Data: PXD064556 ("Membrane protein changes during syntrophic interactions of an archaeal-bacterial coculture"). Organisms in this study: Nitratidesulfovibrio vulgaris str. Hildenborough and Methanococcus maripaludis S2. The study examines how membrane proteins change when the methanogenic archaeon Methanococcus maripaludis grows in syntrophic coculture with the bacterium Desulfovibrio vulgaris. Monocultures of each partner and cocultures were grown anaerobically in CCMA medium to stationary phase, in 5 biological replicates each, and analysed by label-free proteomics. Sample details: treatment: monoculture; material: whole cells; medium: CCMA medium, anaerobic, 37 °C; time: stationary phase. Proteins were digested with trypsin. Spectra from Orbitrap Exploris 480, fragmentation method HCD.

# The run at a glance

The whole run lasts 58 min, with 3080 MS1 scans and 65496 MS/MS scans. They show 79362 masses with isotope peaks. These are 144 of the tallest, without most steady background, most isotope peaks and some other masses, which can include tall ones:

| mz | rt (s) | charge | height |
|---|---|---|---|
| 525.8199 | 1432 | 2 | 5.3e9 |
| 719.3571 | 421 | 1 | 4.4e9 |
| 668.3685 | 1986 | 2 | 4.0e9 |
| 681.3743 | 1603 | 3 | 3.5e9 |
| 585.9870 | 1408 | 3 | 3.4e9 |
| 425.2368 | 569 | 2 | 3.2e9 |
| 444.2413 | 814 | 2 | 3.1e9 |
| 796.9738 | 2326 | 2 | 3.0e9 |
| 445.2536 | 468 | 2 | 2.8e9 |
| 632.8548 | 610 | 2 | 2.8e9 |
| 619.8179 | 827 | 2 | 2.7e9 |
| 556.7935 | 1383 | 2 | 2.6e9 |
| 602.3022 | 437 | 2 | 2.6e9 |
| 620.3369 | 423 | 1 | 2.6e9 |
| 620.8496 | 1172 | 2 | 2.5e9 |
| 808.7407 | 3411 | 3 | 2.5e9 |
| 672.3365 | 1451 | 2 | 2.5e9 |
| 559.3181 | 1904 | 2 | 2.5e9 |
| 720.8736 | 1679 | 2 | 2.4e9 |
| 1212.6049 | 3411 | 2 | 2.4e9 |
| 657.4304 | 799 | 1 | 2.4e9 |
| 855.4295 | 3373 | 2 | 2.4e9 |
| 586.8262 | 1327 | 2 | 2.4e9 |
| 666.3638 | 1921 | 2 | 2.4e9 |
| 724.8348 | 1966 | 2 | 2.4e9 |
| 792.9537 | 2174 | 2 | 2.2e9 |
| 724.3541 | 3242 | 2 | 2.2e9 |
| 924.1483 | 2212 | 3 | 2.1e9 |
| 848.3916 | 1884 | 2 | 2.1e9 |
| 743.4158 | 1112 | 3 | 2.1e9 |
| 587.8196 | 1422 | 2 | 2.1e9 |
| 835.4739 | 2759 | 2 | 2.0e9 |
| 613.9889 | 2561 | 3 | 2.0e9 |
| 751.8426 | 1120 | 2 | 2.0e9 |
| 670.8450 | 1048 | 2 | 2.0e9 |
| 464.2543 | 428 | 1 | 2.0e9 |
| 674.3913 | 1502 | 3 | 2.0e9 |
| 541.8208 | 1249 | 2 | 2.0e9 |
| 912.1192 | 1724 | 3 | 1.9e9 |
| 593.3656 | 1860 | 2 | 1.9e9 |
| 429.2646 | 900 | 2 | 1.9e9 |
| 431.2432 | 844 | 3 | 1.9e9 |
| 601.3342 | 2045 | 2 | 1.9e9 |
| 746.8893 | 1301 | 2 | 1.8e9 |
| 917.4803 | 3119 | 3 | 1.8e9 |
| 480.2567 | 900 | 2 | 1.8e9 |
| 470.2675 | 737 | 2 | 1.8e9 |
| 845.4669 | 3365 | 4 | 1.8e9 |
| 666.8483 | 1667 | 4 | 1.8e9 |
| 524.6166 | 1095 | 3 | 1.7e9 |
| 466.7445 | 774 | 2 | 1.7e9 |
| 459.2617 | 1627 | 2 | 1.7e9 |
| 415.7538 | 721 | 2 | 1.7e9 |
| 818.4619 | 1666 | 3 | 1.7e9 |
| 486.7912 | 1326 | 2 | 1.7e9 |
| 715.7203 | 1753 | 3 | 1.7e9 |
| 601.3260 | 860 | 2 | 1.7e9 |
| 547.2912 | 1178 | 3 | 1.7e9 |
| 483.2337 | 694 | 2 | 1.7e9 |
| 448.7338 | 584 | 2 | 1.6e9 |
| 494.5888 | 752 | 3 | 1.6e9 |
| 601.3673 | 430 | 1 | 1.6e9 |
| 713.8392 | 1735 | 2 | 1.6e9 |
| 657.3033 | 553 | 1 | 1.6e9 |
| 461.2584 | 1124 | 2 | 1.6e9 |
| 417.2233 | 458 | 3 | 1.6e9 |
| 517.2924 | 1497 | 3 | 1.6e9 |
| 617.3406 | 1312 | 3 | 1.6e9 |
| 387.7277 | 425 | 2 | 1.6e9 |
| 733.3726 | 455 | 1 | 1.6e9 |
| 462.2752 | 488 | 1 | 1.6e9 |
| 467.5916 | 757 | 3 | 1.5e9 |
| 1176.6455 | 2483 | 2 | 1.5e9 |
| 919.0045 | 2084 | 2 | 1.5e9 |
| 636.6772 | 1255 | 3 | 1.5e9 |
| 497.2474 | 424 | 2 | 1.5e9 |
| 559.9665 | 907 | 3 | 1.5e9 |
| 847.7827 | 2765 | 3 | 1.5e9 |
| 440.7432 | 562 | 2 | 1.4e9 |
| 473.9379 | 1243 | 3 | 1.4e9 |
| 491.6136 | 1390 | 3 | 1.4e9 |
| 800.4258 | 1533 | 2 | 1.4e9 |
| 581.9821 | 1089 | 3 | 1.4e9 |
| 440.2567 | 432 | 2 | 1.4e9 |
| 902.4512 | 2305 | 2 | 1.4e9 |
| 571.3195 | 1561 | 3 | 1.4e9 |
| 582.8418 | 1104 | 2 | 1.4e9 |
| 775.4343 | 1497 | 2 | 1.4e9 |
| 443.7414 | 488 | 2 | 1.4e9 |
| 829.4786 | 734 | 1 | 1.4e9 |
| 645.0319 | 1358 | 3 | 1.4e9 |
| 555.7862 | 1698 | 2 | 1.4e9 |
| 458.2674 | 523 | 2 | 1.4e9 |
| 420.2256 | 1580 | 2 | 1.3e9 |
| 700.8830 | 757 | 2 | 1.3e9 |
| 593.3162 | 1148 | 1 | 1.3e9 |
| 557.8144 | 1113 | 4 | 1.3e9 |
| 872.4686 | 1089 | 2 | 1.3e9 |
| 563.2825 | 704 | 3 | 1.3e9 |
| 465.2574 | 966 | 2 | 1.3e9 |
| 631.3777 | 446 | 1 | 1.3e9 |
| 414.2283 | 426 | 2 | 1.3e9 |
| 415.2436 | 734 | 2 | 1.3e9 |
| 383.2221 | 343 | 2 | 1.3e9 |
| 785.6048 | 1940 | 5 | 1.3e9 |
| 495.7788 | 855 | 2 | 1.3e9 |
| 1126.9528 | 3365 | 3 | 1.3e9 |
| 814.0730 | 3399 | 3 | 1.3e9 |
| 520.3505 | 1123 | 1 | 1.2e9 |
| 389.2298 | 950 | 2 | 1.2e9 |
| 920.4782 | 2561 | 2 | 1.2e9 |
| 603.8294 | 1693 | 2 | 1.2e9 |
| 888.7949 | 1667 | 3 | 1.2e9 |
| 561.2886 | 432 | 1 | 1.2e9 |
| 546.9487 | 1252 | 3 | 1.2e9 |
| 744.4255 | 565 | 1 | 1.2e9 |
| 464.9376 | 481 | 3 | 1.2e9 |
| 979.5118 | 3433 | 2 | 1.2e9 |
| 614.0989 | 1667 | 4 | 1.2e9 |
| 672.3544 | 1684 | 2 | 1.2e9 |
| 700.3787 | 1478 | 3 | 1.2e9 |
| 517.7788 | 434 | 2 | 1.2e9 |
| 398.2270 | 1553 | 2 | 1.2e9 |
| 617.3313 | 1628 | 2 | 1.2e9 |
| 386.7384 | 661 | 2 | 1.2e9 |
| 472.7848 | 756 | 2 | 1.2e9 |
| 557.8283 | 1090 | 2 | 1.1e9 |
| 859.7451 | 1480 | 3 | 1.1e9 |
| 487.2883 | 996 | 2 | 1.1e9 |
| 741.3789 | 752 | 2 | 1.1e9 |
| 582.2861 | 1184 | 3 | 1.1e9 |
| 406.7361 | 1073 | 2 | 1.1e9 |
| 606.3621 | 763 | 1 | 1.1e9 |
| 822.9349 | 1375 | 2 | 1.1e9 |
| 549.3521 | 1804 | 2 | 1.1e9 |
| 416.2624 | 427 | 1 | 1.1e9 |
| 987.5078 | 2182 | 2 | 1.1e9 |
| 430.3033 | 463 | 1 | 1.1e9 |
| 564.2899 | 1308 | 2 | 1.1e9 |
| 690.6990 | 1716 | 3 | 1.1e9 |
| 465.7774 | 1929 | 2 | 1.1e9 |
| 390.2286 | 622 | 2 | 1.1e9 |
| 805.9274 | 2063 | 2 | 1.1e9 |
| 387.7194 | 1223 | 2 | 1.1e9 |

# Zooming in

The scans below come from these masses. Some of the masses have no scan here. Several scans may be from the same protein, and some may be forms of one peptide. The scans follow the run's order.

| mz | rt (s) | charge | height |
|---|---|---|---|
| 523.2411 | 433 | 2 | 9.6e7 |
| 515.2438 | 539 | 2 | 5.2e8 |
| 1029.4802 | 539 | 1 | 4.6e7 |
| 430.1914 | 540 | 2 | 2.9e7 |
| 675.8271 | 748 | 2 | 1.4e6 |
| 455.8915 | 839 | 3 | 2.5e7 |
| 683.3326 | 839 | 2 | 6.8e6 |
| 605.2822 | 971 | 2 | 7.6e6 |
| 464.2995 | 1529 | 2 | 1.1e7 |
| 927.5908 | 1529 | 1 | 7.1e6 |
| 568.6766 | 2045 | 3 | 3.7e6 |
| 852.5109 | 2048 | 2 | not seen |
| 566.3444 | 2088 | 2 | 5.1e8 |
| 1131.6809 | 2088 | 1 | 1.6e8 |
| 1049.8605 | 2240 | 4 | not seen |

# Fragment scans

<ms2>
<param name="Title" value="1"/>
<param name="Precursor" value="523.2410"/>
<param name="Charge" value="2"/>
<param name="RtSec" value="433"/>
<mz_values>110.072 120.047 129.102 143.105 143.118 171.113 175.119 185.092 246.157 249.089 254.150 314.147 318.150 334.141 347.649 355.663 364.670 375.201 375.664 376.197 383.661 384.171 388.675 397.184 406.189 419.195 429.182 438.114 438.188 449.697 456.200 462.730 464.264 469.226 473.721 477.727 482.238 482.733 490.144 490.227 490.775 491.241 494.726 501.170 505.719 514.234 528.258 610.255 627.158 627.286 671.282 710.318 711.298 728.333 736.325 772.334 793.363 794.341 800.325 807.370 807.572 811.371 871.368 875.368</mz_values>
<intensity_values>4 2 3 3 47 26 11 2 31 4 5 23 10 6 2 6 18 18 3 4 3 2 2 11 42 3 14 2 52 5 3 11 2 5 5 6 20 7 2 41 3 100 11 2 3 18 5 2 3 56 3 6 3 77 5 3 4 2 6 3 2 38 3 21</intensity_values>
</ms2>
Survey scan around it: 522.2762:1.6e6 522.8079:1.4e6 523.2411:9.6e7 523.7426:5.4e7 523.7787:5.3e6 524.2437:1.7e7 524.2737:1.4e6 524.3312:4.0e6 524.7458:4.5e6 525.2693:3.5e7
Best candidate: GLM(ox)THDEAR (confidence 0.99)
Peak annotations: 491.241 (precursor-CH4SO^2), 728.333 (y(6)), 627.286 (y(5)), 438.188 (y(7)^2), 143.118 (a(2)), 406.189 (y(7)-CH4SO^2), 490.227 (y(4)), 811.371 (y(7)-CH4SO), 246.157 (y(2)), 171.113 (b(2)), 314.147 (y(5)^2), 875.368 (y(7)), 514.234 (precursor-H2O^2), 375.201 (y(3)), 364.670 (y(6)^2), 429.182 (y(7)-H2O^2), 462.730 (y(8)-CH4SO^2), 494.726 (y(8)^2), 175.119 (y(1)), 318.150 (b(3)), 800.325 (b(7)), 710.318 (y(6)-H2O), 355.663 (y(6)-H2O^2), 736.325 (b(7)-CH4SO), 254.150 (b(3)-CH4SO), 110.072 (imm. H), 249.089 (internal M(ox)T), 871.368 (b(8)), 772.334 (a(7)), 419.195 (b(4)), 807.370 (b(8)-CH4SO), 671.282 (b(6)), 610.255 (y(5)-NH3)

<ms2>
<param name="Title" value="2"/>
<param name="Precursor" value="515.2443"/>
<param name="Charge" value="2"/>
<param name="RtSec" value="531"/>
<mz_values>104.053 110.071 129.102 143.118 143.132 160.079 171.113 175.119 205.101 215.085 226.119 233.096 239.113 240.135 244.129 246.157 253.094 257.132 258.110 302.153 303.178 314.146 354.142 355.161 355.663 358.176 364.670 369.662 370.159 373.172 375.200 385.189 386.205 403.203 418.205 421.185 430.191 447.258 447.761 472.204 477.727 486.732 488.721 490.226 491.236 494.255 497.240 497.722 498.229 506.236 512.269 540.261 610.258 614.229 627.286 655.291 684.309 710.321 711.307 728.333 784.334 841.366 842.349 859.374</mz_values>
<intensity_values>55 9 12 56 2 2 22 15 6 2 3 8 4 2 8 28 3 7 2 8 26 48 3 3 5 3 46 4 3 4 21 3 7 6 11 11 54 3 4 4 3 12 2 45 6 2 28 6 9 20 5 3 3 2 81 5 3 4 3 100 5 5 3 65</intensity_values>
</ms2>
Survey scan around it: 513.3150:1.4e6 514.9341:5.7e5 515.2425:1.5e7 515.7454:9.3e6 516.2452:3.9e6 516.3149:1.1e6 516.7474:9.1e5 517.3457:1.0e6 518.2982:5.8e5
Relative to scan 1, the neutral mass is about 15.99 Da lighter. Shared peaks include that scan's y(1), y(2), y(3), y(4), y(5), y(5)^2, y(6) and y(6)^2. Moved by the same mass: scan 1's b(3) to 302.153, b(4) to 403.203, b(6) to 655.291, b(7) to 784.334, y(7) to 859.374.
Best candidate: GLMTHDEAR (confidence 0.99)
Peak annotations: 728.333 (y(6)), 627.286 (y(5)), 859.374 (y(7)), 143.118 (a(2)), 104.053 (imm. M), 430.191 (y(7)^2), 314.146 (y(5)^2), 364.670 (y(6)^2), 490.226 (y(4)), 246.157 (y(2)), 171.113 (b(2)), 375.200 (y(3)), 506.236 (precursor-H2O^2), 175.119 (y(1)), 486.732 (y(8)^2), 421.185 (y(7)-H2O^2), 110.071 (imm. H), 302.153 (b(3)), 233.096 (internal MT), 205.101 (internal MT-CO), 403.203 (b(4)), 355.663 (y(6)-H2O^2), 841.366 (y(7)-H2O), 784.334 (b(7)), 512.269 (a(5)), 655.291 (b(6)), 239.113 (internal TH), 710.321 (y(6)-H2O), 477.727 (y(8)-H2O^2), 610.258 (y(5)-NH3), 385.189 (b(4)-H2O), 358.176 (y(3)-NH3), 711.307 (y(6)-NH3), 842.349 (y(7)-NH3), 354.142 (internal THD), 540.261 (b(5)), 253.094 (internal HD), 215.085 (internal MT-H2O)

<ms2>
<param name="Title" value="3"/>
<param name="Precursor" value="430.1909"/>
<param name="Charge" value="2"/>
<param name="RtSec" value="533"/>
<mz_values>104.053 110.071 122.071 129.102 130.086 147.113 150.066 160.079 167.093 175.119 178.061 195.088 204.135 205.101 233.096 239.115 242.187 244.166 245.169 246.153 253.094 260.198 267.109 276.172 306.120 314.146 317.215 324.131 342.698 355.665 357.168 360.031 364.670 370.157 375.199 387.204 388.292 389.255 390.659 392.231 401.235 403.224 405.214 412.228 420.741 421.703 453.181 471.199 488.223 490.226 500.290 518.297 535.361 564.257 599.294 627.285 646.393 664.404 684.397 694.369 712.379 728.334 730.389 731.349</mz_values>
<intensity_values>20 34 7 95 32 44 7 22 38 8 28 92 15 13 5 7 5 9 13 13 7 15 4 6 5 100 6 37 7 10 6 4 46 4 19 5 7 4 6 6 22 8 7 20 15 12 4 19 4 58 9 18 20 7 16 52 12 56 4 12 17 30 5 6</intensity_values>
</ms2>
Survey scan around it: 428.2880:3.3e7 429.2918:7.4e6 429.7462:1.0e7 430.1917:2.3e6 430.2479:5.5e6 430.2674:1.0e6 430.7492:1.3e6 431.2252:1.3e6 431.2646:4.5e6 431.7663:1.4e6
Compared with scan 2, this peptide measures about 170.11 Da lighter. The two peak together, so the shorter may have broken off the longer in the ion source. Recurring here: that scan's y(1), y(2), y(3), y(4), y(5), y(5)^2, y(6) and y(6)^2. Shifted by that mass: scan 2's b(4) to 233.096 (b(2) here), b(5) to 370.157 (b(3) here).
Best candidate: MTHDEAR (confidence 0.99)
Peak annotations: 314.146 (y(5)^2), 490.226 (y(4)), 627.285 (y(5)), 364.670 (y(6)^2), 110.071 (imm. H), 728.334 (y(6)), 104.053 (imm. M), 375.199 (y(3)), 205.101 (a(2)), 246.153 (y(2)), 355.665 (y(6)-H2O^2), 175.119 (y(1)), 233.096 (b(2)), 370.157 (b(3))

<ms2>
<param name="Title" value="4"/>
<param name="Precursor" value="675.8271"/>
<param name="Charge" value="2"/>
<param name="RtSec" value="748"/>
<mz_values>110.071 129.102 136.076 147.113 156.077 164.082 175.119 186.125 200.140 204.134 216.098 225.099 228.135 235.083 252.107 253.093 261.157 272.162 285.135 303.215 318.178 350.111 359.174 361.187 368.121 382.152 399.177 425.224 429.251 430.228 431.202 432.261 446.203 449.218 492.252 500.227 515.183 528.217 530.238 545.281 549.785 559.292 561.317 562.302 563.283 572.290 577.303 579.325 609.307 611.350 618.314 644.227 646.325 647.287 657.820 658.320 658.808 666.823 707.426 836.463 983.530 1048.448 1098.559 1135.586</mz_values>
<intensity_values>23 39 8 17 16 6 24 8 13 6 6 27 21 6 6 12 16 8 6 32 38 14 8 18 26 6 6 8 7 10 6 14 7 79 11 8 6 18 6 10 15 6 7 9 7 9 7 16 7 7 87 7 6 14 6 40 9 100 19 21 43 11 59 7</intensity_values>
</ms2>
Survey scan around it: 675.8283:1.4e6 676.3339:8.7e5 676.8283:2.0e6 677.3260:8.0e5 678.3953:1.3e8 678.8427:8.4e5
Best candidate: N(deam)HDFEKFEKR (confidence 0.99)
Peak annotations: 666.823 (precursor-H2O^2), 618.314 (y(9)^2), 1098.559 (y(8)), 983.530 (y(7)), 303.215 (y(2)), 225.099 (a(2)), 368.121 (b(3)), 175.119 (y(1)), 110.071 (imm. H), 836.463 (y(6)), 707.426 (y(5)), 579.325 (y(4)), 549.785 (y(8)^2), 432.261 (y(3)), 350.111 (b(3)-H2O), 253.093 (b(2)), 1048.448 (b(8)), 562.302 (y(4)-NH3), 644.227 (b(5)), 561.317 (y(4)-H2O), 609.307 (y(9)-H2O^2), 235.083 (b(2)-H2O), 515.183 (b(4))

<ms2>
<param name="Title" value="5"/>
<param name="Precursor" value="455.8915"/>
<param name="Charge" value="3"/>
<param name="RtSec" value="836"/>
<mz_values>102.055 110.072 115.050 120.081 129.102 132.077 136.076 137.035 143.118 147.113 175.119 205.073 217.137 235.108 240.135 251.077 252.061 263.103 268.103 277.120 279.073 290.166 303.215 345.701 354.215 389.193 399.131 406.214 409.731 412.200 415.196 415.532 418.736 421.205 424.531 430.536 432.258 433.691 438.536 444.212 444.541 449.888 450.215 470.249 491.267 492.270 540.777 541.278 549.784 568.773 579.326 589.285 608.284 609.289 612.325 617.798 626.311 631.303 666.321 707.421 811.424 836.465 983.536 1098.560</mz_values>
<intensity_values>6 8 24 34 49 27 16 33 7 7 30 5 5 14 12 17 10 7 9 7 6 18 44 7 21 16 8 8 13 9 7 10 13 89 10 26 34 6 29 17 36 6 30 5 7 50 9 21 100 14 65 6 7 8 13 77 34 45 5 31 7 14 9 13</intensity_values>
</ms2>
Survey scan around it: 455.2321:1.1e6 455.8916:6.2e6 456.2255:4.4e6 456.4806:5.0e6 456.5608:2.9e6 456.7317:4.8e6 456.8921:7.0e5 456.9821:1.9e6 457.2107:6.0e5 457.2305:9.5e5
Against scan 4, this peptide measures about 15.01 Da heavier. The peaks in common include that scan's y(2), y(3), y(4), y(5), y(6), y(7), y(8) and y(8)^2. Shifted by that mass: scan 4's b(2) to 268.103.
Best candidate: NH(ox)DFEKFEKR (confidence 0.90)
Peak annotations: 549.784 (y(8)^2), 617.798 (y(9)-NH3^2), 579.326 (y(4)), 492.270 (y(7)^2), 303.215 (y(2)), 626.311 (y(9)^2), 120.081 (imm. F), 432.258 (y(3)), 707.421 (y(5)), 175.119 (y(1)), 450.215 (precursor-NH3^3), 354.215 (y(5)^2), 290.166 (y(4)^2), 251.077 (b(2)-NH3), 235.108 (internal DF-CO), 836.465 (y(6)), 1098.560 (y(8)), 418.736 (y(6)^2), 409.731 (y(6)-H2O^2), 540.777 (y(8)-H2O^2), 268.103 (b(2)), 983.536 (y(7)), 110.072 (imm. H), 277.120 (internal FE), 263.103 (internal DF), 345.701 (y(5)-NH3^2), 102.055 (imm. E), 449.888 (precursor-H2O^3)

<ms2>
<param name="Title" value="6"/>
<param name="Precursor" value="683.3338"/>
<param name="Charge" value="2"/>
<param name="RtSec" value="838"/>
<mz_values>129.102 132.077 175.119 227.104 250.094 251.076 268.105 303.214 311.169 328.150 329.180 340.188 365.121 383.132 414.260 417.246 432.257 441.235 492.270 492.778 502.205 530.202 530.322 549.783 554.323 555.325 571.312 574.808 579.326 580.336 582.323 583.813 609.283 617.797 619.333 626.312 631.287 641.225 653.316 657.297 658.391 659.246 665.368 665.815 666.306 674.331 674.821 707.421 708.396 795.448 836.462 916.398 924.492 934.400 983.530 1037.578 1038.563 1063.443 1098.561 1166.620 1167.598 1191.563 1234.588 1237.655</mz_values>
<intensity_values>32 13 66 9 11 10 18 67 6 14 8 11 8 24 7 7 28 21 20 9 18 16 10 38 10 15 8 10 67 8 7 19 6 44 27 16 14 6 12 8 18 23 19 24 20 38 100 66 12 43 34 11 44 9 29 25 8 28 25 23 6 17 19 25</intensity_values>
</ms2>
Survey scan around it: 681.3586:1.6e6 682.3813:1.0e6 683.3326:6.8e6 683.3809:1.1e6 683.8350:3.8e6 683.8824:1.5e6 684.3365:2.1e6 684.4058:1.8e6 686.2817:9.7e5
Same neutral mass as scan 5, in a different charge state and at about the same time. The peaks in common include scan 5's y(4), y(5), y(6), y(7), y(7)^2, y(8), y(8)^2 and y(9)^2.
Best candidate: NH(ox)DFEKFEKR (confidence 0.90)
Peak annotations: 674.821 (precursor-NH3^2), 303.214 (y(2)), 579.326 (y(4)), 707.421 (y(5)), 175.119 (y(1)), 617.797 (y(9)-NH3^2), 674.331 (precursor-H2O^2), 549.783 (y(8)^2), 836.462 (y(6)), 983.530 (y(7)), 1063.443 (b(8)), 432.257 (y(3)), 1098.561 (y(8)), 383.132 (b(3)), 659.246 (b(5)), 492.270 (y(7)^2), 1234.588 (y(9)-NH3), 502.205 (a(4)), 268.105 (b(2)), 530.202 (b(4)), 626.312 (y(9)^2), 916.398 (b(7)-H2O), 250.094 (b(2)-H2O), 251.076 (b(2)-NH3), 934.400 (b(7)), 365.121 (b(3)-H2O)

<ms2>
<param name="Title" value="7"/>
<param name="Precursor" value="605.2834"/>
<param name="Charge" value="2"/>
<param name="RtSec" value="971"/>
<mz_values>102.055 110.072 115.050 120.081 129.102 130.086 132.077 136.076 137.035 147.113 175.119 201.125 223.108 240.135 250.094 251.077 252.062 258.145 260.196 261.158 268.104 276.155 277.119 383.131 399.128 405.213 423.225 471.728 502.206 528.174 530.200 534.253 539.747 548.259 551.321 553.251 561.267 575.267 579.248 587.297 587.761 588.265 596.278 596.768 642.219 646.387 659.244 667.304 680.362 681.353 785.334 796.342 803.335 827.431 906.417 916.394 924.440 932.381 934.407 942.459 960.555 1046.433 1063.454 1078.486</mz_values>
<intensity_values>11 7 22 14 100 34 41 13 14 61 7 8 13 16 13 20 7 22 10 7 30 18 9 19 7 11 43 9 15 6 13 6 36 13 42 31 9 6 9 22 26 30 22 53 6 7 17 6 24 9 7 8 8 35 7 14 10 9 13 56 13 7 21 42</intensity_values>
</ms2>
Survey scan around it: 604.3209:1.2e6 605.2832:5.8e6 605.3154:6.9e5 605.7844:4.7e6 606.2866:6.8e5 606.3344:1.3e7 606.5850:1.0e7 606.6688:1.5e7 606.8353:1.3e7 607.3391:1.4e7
Relative to scan 5, this peptide measures about 156.10 Da lighter. Recurring here: scan 5's b(2). Moved by the same mass: that scan's y(2) to 147.113 (y(1) here), y(3) to 276.155 (y(2) here), y(4) to 423.225 (y(3) here), y(5) to 551.321 (y(4) here), y(6) to 680.362 (y(5) here).
Best candidate: NH(ox)DFEKFEK (confidence 0.90)
Peak annotations: 129.102 (y(1)-H2O), 147.113 (y(1)), 942.459 (y(7)), 596.768 (precursor-NH3^2), 423.225 (y(3)), 551.321 (y(4)), 1078.486 (y(8)-NH3), 539.747 (y(8)-NH3^2), 827.431 (y(6)), 130.086 (y(1)-NH3), 268.104 (b(2)), 680.362 (y(5)), 258.145 (y(2)-H2O), 596.278 (precursor-H2O^2), 1063.454 (b(8)), 251.077 (b(2)-NH3), 383.131 (b(3)), 276.155 (y(2)), 659.244 (b(5)), 502.206 (a(4)), 120.081 (imm. F), 916.394 (b(7)-H2O), 250.094 (b(2)-H2O), 934.407 (b(7)), 548.259 (y(8)^2), 530.200 (b(4)), 102.055 (imm. E), 405.213 (y(3)-H2O), 924.440 (y(7)-H2O), 471.728 (y(7)^2), 277.119 (internal FE), 110.072 (imm. H), 906.417 (a(7)), 534.253 (internal EKFE), 642.219 (b(5)-NH3)

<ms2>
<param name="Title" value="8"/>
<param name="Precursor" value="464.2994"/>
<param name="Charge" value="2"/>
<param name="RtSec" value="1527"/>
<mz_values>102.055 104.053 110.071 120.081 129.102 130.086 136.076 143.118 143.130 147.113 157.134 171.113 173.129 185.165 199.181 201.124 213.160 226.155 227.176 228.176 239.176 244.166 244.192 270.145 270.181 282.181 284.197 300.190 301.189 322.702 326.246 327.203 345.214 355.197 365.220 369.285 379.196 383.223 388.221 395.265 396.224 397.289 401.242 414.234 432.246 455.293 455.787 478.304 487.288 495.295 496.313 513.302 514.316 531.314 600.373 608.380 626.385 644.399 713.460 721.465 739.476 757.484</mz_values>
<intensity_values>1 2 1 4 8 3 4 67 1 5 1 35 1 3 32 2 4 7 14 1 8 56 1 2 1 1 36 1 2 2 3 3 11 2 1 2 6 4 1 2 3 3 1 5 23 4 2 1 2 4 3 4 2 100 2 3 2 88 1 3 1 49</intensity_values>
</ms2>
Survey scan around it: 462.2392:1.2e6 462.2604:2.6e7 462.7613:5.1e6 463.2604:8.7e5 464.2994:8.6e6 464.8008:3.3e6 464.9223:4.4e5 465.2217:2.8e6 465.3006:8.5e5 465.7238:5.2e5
Best candidate: GLLIVSTPK (confidence 0.99)
Peak annotations: 531.314 (y(5)), 644.399 (y(6)), 143.118 (a(2)), 244.166 (y(2)), 757.484 (y(7)), 284.197 (b(3)), 171.113 (b(2)), 199.181 (internal LL-CO), 432.246 (y(4)), 227.176 (internal LL), 345.214 (y(3)), 129.102 (y(1)-H2O), 226.155 (y(2)-H2O), 414.234 (y(4)-H2O), 147.113 (y(1)), 455.293 (precursor-H2O^2), 213.160 (internal IV), 513.302 (y(5)-H2O), 327.203 (y(3)-H2O), 185.165 (internal IV-CO), 130.086 (y(1)-NH3), 326.246 (internal LIV), 322.702 (y(6)^2), 626.385 (y(6)-H2O), 455.787 (precursor-NH3^2), 401.242 (internal IVST), 282.181 (internal IVS-H2O), 739.476 (y(7)-H2O), 300.190 (internal IVS), 228.176 (internal LL isotope)

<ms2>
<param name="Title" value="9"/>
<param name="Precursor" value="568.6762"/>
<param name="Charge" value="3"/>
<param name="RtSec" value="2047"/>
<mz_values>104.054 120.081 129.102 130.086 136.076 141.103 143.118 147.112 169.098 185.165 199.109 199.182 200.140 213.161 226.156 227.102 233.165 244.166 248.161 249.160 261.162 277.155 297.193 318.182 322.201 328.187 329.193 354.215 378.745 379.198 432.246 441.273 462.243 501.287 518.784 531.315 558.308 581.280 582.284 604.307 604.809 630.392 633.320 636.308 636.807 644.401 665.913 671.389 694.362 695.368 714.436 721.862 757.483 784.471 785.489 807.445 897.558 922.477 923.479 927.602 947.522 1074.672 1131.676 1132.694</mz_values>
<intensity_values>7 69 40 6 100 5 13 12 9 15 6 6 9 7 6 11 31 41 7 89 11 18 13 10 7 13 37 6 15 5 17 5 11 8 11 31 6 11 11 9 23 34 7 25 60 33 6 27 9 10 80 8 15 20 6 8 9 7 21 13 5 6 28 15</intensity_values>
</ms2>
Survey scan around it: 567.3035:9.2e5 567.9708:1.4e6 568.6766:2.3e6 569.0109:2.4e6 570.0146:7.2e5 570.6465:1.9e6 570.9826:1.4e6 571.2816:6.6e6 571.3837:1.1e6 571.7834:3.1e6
Relative to scan 8, this peptide measures about 776.42 Da heavier. The peaks in common include scan 8's y(1), y(2), y(4), y(5), y(6) and y(7).
Best candidate: YLPAKGFGLLIVSTPK (confidence 0.99)
Peak annotations: 136.076 (imm. Y), 249.160 (a(2)), 714.436 (y(14)^2), 120.081 (imm. F), 244.166 (y(2)), 129.102 (y(1)-H2O), 630.392 (y(12)^2), 644.401 (y(6)), 531.315 (y(5)), 1131.676 (y(11)), 277.155 (b(2)), 432.246 (y(4)), 757.483 (y(7)), 185.165 (internal IV-CO), 297.193 (internal PAK), 328.187 (y(3)-NH3), 927.602 (y(9)), 147.112 (y(1)), 318.182 (internal FGL), 200.140 (internal AK), 169.098 (internal PA), 501.287 (internal PAKGF), 213.161 (internal IV), 665.913 (y(13)^2), 558.308 (internal PAKGFG), 199.109 (internal TP), 354.215 (internal PAKG), 130.086 (y(1)-NH3), 226.156 (y(2)-H2O), 1074.672 (y(10)), 141.103 (internal PA-CO)

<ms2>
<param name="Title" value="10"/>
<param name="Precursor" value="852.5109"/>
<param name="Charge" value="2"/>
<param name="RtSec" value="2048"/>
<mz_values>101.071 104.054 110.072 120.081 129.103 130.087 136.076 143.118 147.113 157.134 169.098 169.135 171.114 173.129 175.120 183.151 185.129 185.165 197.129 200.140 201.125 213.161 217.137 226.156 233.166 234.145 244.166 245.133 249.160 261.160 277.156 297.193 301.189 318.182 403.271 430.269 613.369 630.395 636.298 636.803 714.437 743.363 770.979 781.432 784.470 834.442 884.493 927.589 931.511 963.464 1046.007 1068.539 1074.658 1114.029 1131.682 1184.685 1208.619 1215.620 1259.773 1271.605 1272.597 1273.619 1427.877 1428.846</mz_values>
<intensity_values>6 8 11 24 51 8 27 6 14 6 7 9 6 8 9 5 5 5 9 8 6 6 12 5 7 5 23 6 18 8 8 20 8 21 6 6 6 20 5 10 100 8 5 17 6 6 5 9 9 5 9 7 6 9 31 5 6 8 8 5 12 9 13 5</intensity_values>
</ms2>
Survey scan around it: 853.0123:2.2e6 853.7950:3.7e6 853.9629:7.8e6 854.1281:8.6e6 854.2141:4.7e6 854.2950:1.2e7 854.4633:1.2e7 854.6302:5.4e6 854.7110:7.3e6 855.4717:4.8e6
The same neutral mass as scan 9, at another charge and at about the same time. Recurring here: that scan's b(2), y(1), y(2), y(9), y(10), y(11), y(12)^2 and y(14)^2.
Best candidate: YLPAKGFGLLIVSTPK (confidence 0.99)
Peak annotations: 714.437 (y(14)^2), 129.103 (y(1)-H2O), 1131.682 (y(11)), 136.076 (imm. Y), 120.081 (imm. F), 244.166 (y(2)), 318.182 (internal FGL), 630.395 (y(12)^2), 297.193 (internal PAK), 249.160 (a(2)), 147.113 (y(1)), 1427.877 (y(14)), 927.589 (y(9)), 130.087 (y(1)-NH3), 1259.773 (y(12)), 277.156 (b(2)), 200.140 (internal AK), 169.098 (internal PA), 1074.658 (y(10)), 213.161 (internal IV), 171.114 (internal GL), 143.118 (internal GL-CO), 770.979 (y(15)^2), 185.165 (internal IV-CO), 226.156 (y(2)-H2O)

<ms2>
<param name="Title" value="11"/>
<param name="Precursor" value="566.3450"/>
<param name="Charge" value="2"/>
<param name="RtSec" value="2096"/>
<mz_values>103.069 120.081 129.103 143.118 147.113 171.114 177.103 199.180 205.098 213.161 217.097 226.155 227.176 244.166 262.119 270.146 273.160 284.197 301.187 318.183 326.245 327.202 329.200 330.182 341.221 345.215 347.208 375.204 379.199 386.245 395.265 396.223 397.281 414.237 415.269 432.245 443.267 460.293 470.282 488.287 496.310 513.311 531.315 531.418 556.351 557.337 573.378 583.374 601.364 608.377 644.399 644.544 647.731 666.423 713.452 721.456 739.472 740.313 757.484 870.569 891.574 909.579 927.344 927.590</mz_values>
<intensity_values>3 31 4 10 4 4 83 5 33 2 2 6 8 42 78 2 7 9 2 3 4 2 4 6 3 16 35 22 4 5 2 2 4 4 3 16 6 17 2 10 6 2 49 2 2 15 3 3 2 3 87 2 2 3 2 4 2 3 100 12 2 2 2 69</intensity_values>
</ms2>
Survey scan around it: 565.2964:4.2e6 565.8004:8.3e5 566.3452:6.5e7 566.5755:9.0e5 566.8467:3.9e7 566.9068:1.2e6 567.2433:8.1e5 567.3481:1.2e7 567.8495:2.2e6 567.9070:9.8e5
Relative to scan 8, the neutral mass is about 204.09 Da heavier. The peaks in common include scan 8's y(1), y(2), y(3), y(4), y(5), y(6) and y(7). Moved by the same mass: scan 8's b(2) to 375.204 (b(4) here), b(3) to 488.287 (b(5) here).
Best candidate: GFGLLIVSTPK (confidence 0.99)
Peak annotations: 757.484 (y(7)), 644.399 (y(6)), 177.103 (a(2)), 262.119 (b(3)), 927.590 (y(9)), 531.315 (y(5)), 244.166 (y(2)), 347.208 (a(4)), 205.098 (b(2)), 120.081 (imm. F), 375.204 (b(4)), 460.293 (a(5)), 432.245 (y(4)), 345.215 (y(3)), 557.337 (precursor-H2O^2), 870.569 (y(8)), 143.118 (internal GL-CO), 488.287 (b(5)), 284.197 (internal GLL), 227.176 (internal LL), 226.155 (y(2)-H2O), 199.180 (internal LL-CO), 414.237 (y(4)-H2O), 129.103 (y(1)-H2O), 147.113 (y(1)), 171.114 (internal GL), 326.245 (internal LIV), 397.281 (internal GLLI), 318.183 (internal FGL), 739.472 (y(7)-H2O), 327.202 (y(3)-H2O), 470.282 (b(5)-H2O), 909.579 (y(9)-H2O), 213.161 (internal IV)

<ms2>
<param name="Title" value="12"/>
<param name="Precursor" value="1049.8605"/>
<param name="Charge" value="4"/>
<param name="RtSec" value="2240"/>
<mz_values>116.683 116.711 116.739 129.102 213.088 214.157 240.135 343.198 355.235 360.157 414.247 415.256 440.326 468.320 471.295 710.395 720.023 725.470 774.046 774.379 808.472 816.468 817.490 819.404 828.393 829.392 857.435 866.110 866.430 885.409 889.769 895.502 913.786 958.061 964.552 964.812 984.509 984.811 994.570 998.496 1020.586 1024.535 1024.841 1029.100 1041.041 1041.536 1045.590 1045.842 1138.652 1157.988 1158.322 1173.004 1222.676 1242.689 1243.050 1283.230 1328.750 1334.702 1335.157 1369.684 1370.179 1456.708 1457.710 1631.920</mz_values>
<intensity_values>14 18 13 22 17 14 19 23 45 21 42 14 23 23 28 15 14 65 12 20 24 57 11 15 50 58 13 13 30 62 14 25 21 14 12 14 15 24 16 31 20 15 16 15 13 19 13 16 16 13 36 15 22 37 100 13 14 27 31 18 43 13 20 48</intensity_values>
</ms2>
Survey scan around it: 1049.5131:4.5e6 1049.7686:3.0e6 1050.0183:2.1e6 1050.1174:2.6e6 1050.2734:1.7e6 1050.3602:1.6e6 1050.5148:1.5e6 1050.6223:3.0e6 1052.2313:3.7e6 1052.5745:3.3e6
Best candidate: no confident match
Several fragments fit a peptide of similar m/z: AILGLPVNVDIVSPGASHVIK [z=2] - 355.235 (b(4)), 468.320 (b(5)), 808.472 (y(8)), 895.502 (y(9)), 994.570 (y(10)), 1222.676 (y(12)), 1631.920 (y(16))

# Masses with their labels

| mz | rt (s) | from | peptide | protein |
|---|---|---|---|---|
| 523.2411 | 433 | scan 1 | GLM(ox)THDEAR | rps8 |
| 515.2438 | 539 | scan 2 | GLMTHDEAR | rps8 |
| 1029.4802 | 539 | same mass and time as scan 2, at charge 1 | GLMTHDEAR | rps8 |
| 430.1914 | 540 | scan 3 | MTHDEAR | rps8 |
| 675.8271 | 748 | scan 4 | N(deam)HDFEKFEKR | rps8 |
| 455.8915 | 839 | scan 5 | NH(ox)DFEKFEKR | rps8 |
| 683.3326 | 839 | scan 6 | NH(ox)DFEKFEKR | rps8 |
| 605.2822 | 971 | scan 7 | NH(ox)DFEKFEK | rps8 |
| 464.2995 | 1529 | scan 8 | GLLIVSTPK | rps8 |
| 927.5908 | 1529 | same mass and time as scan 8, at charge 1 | GLLIVSTPK | rps8 |
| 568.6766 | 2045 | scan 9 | YLPAKGFGLLIVSTPK | rps8 |
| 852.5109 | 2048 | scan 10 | YLPAKGFGLLIVSTPK | rps8 |
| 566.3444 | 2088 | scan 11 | GFGLLIVSTPK | rps8 |
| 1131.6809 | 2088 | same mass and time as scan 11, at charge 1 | GFGLLIVSTPK | rps8 |
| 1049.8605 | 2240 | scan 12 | not assigned | - |

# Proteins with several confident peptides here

- Scans 1, 2, 3, 4, 5, 6, 7, 8, 9, 10 and 11: 7 peptides of Small ribosomal subunit protein uS8 (rps8, Q6LXD8). These scans cover residues 83-117 of its 130 residues.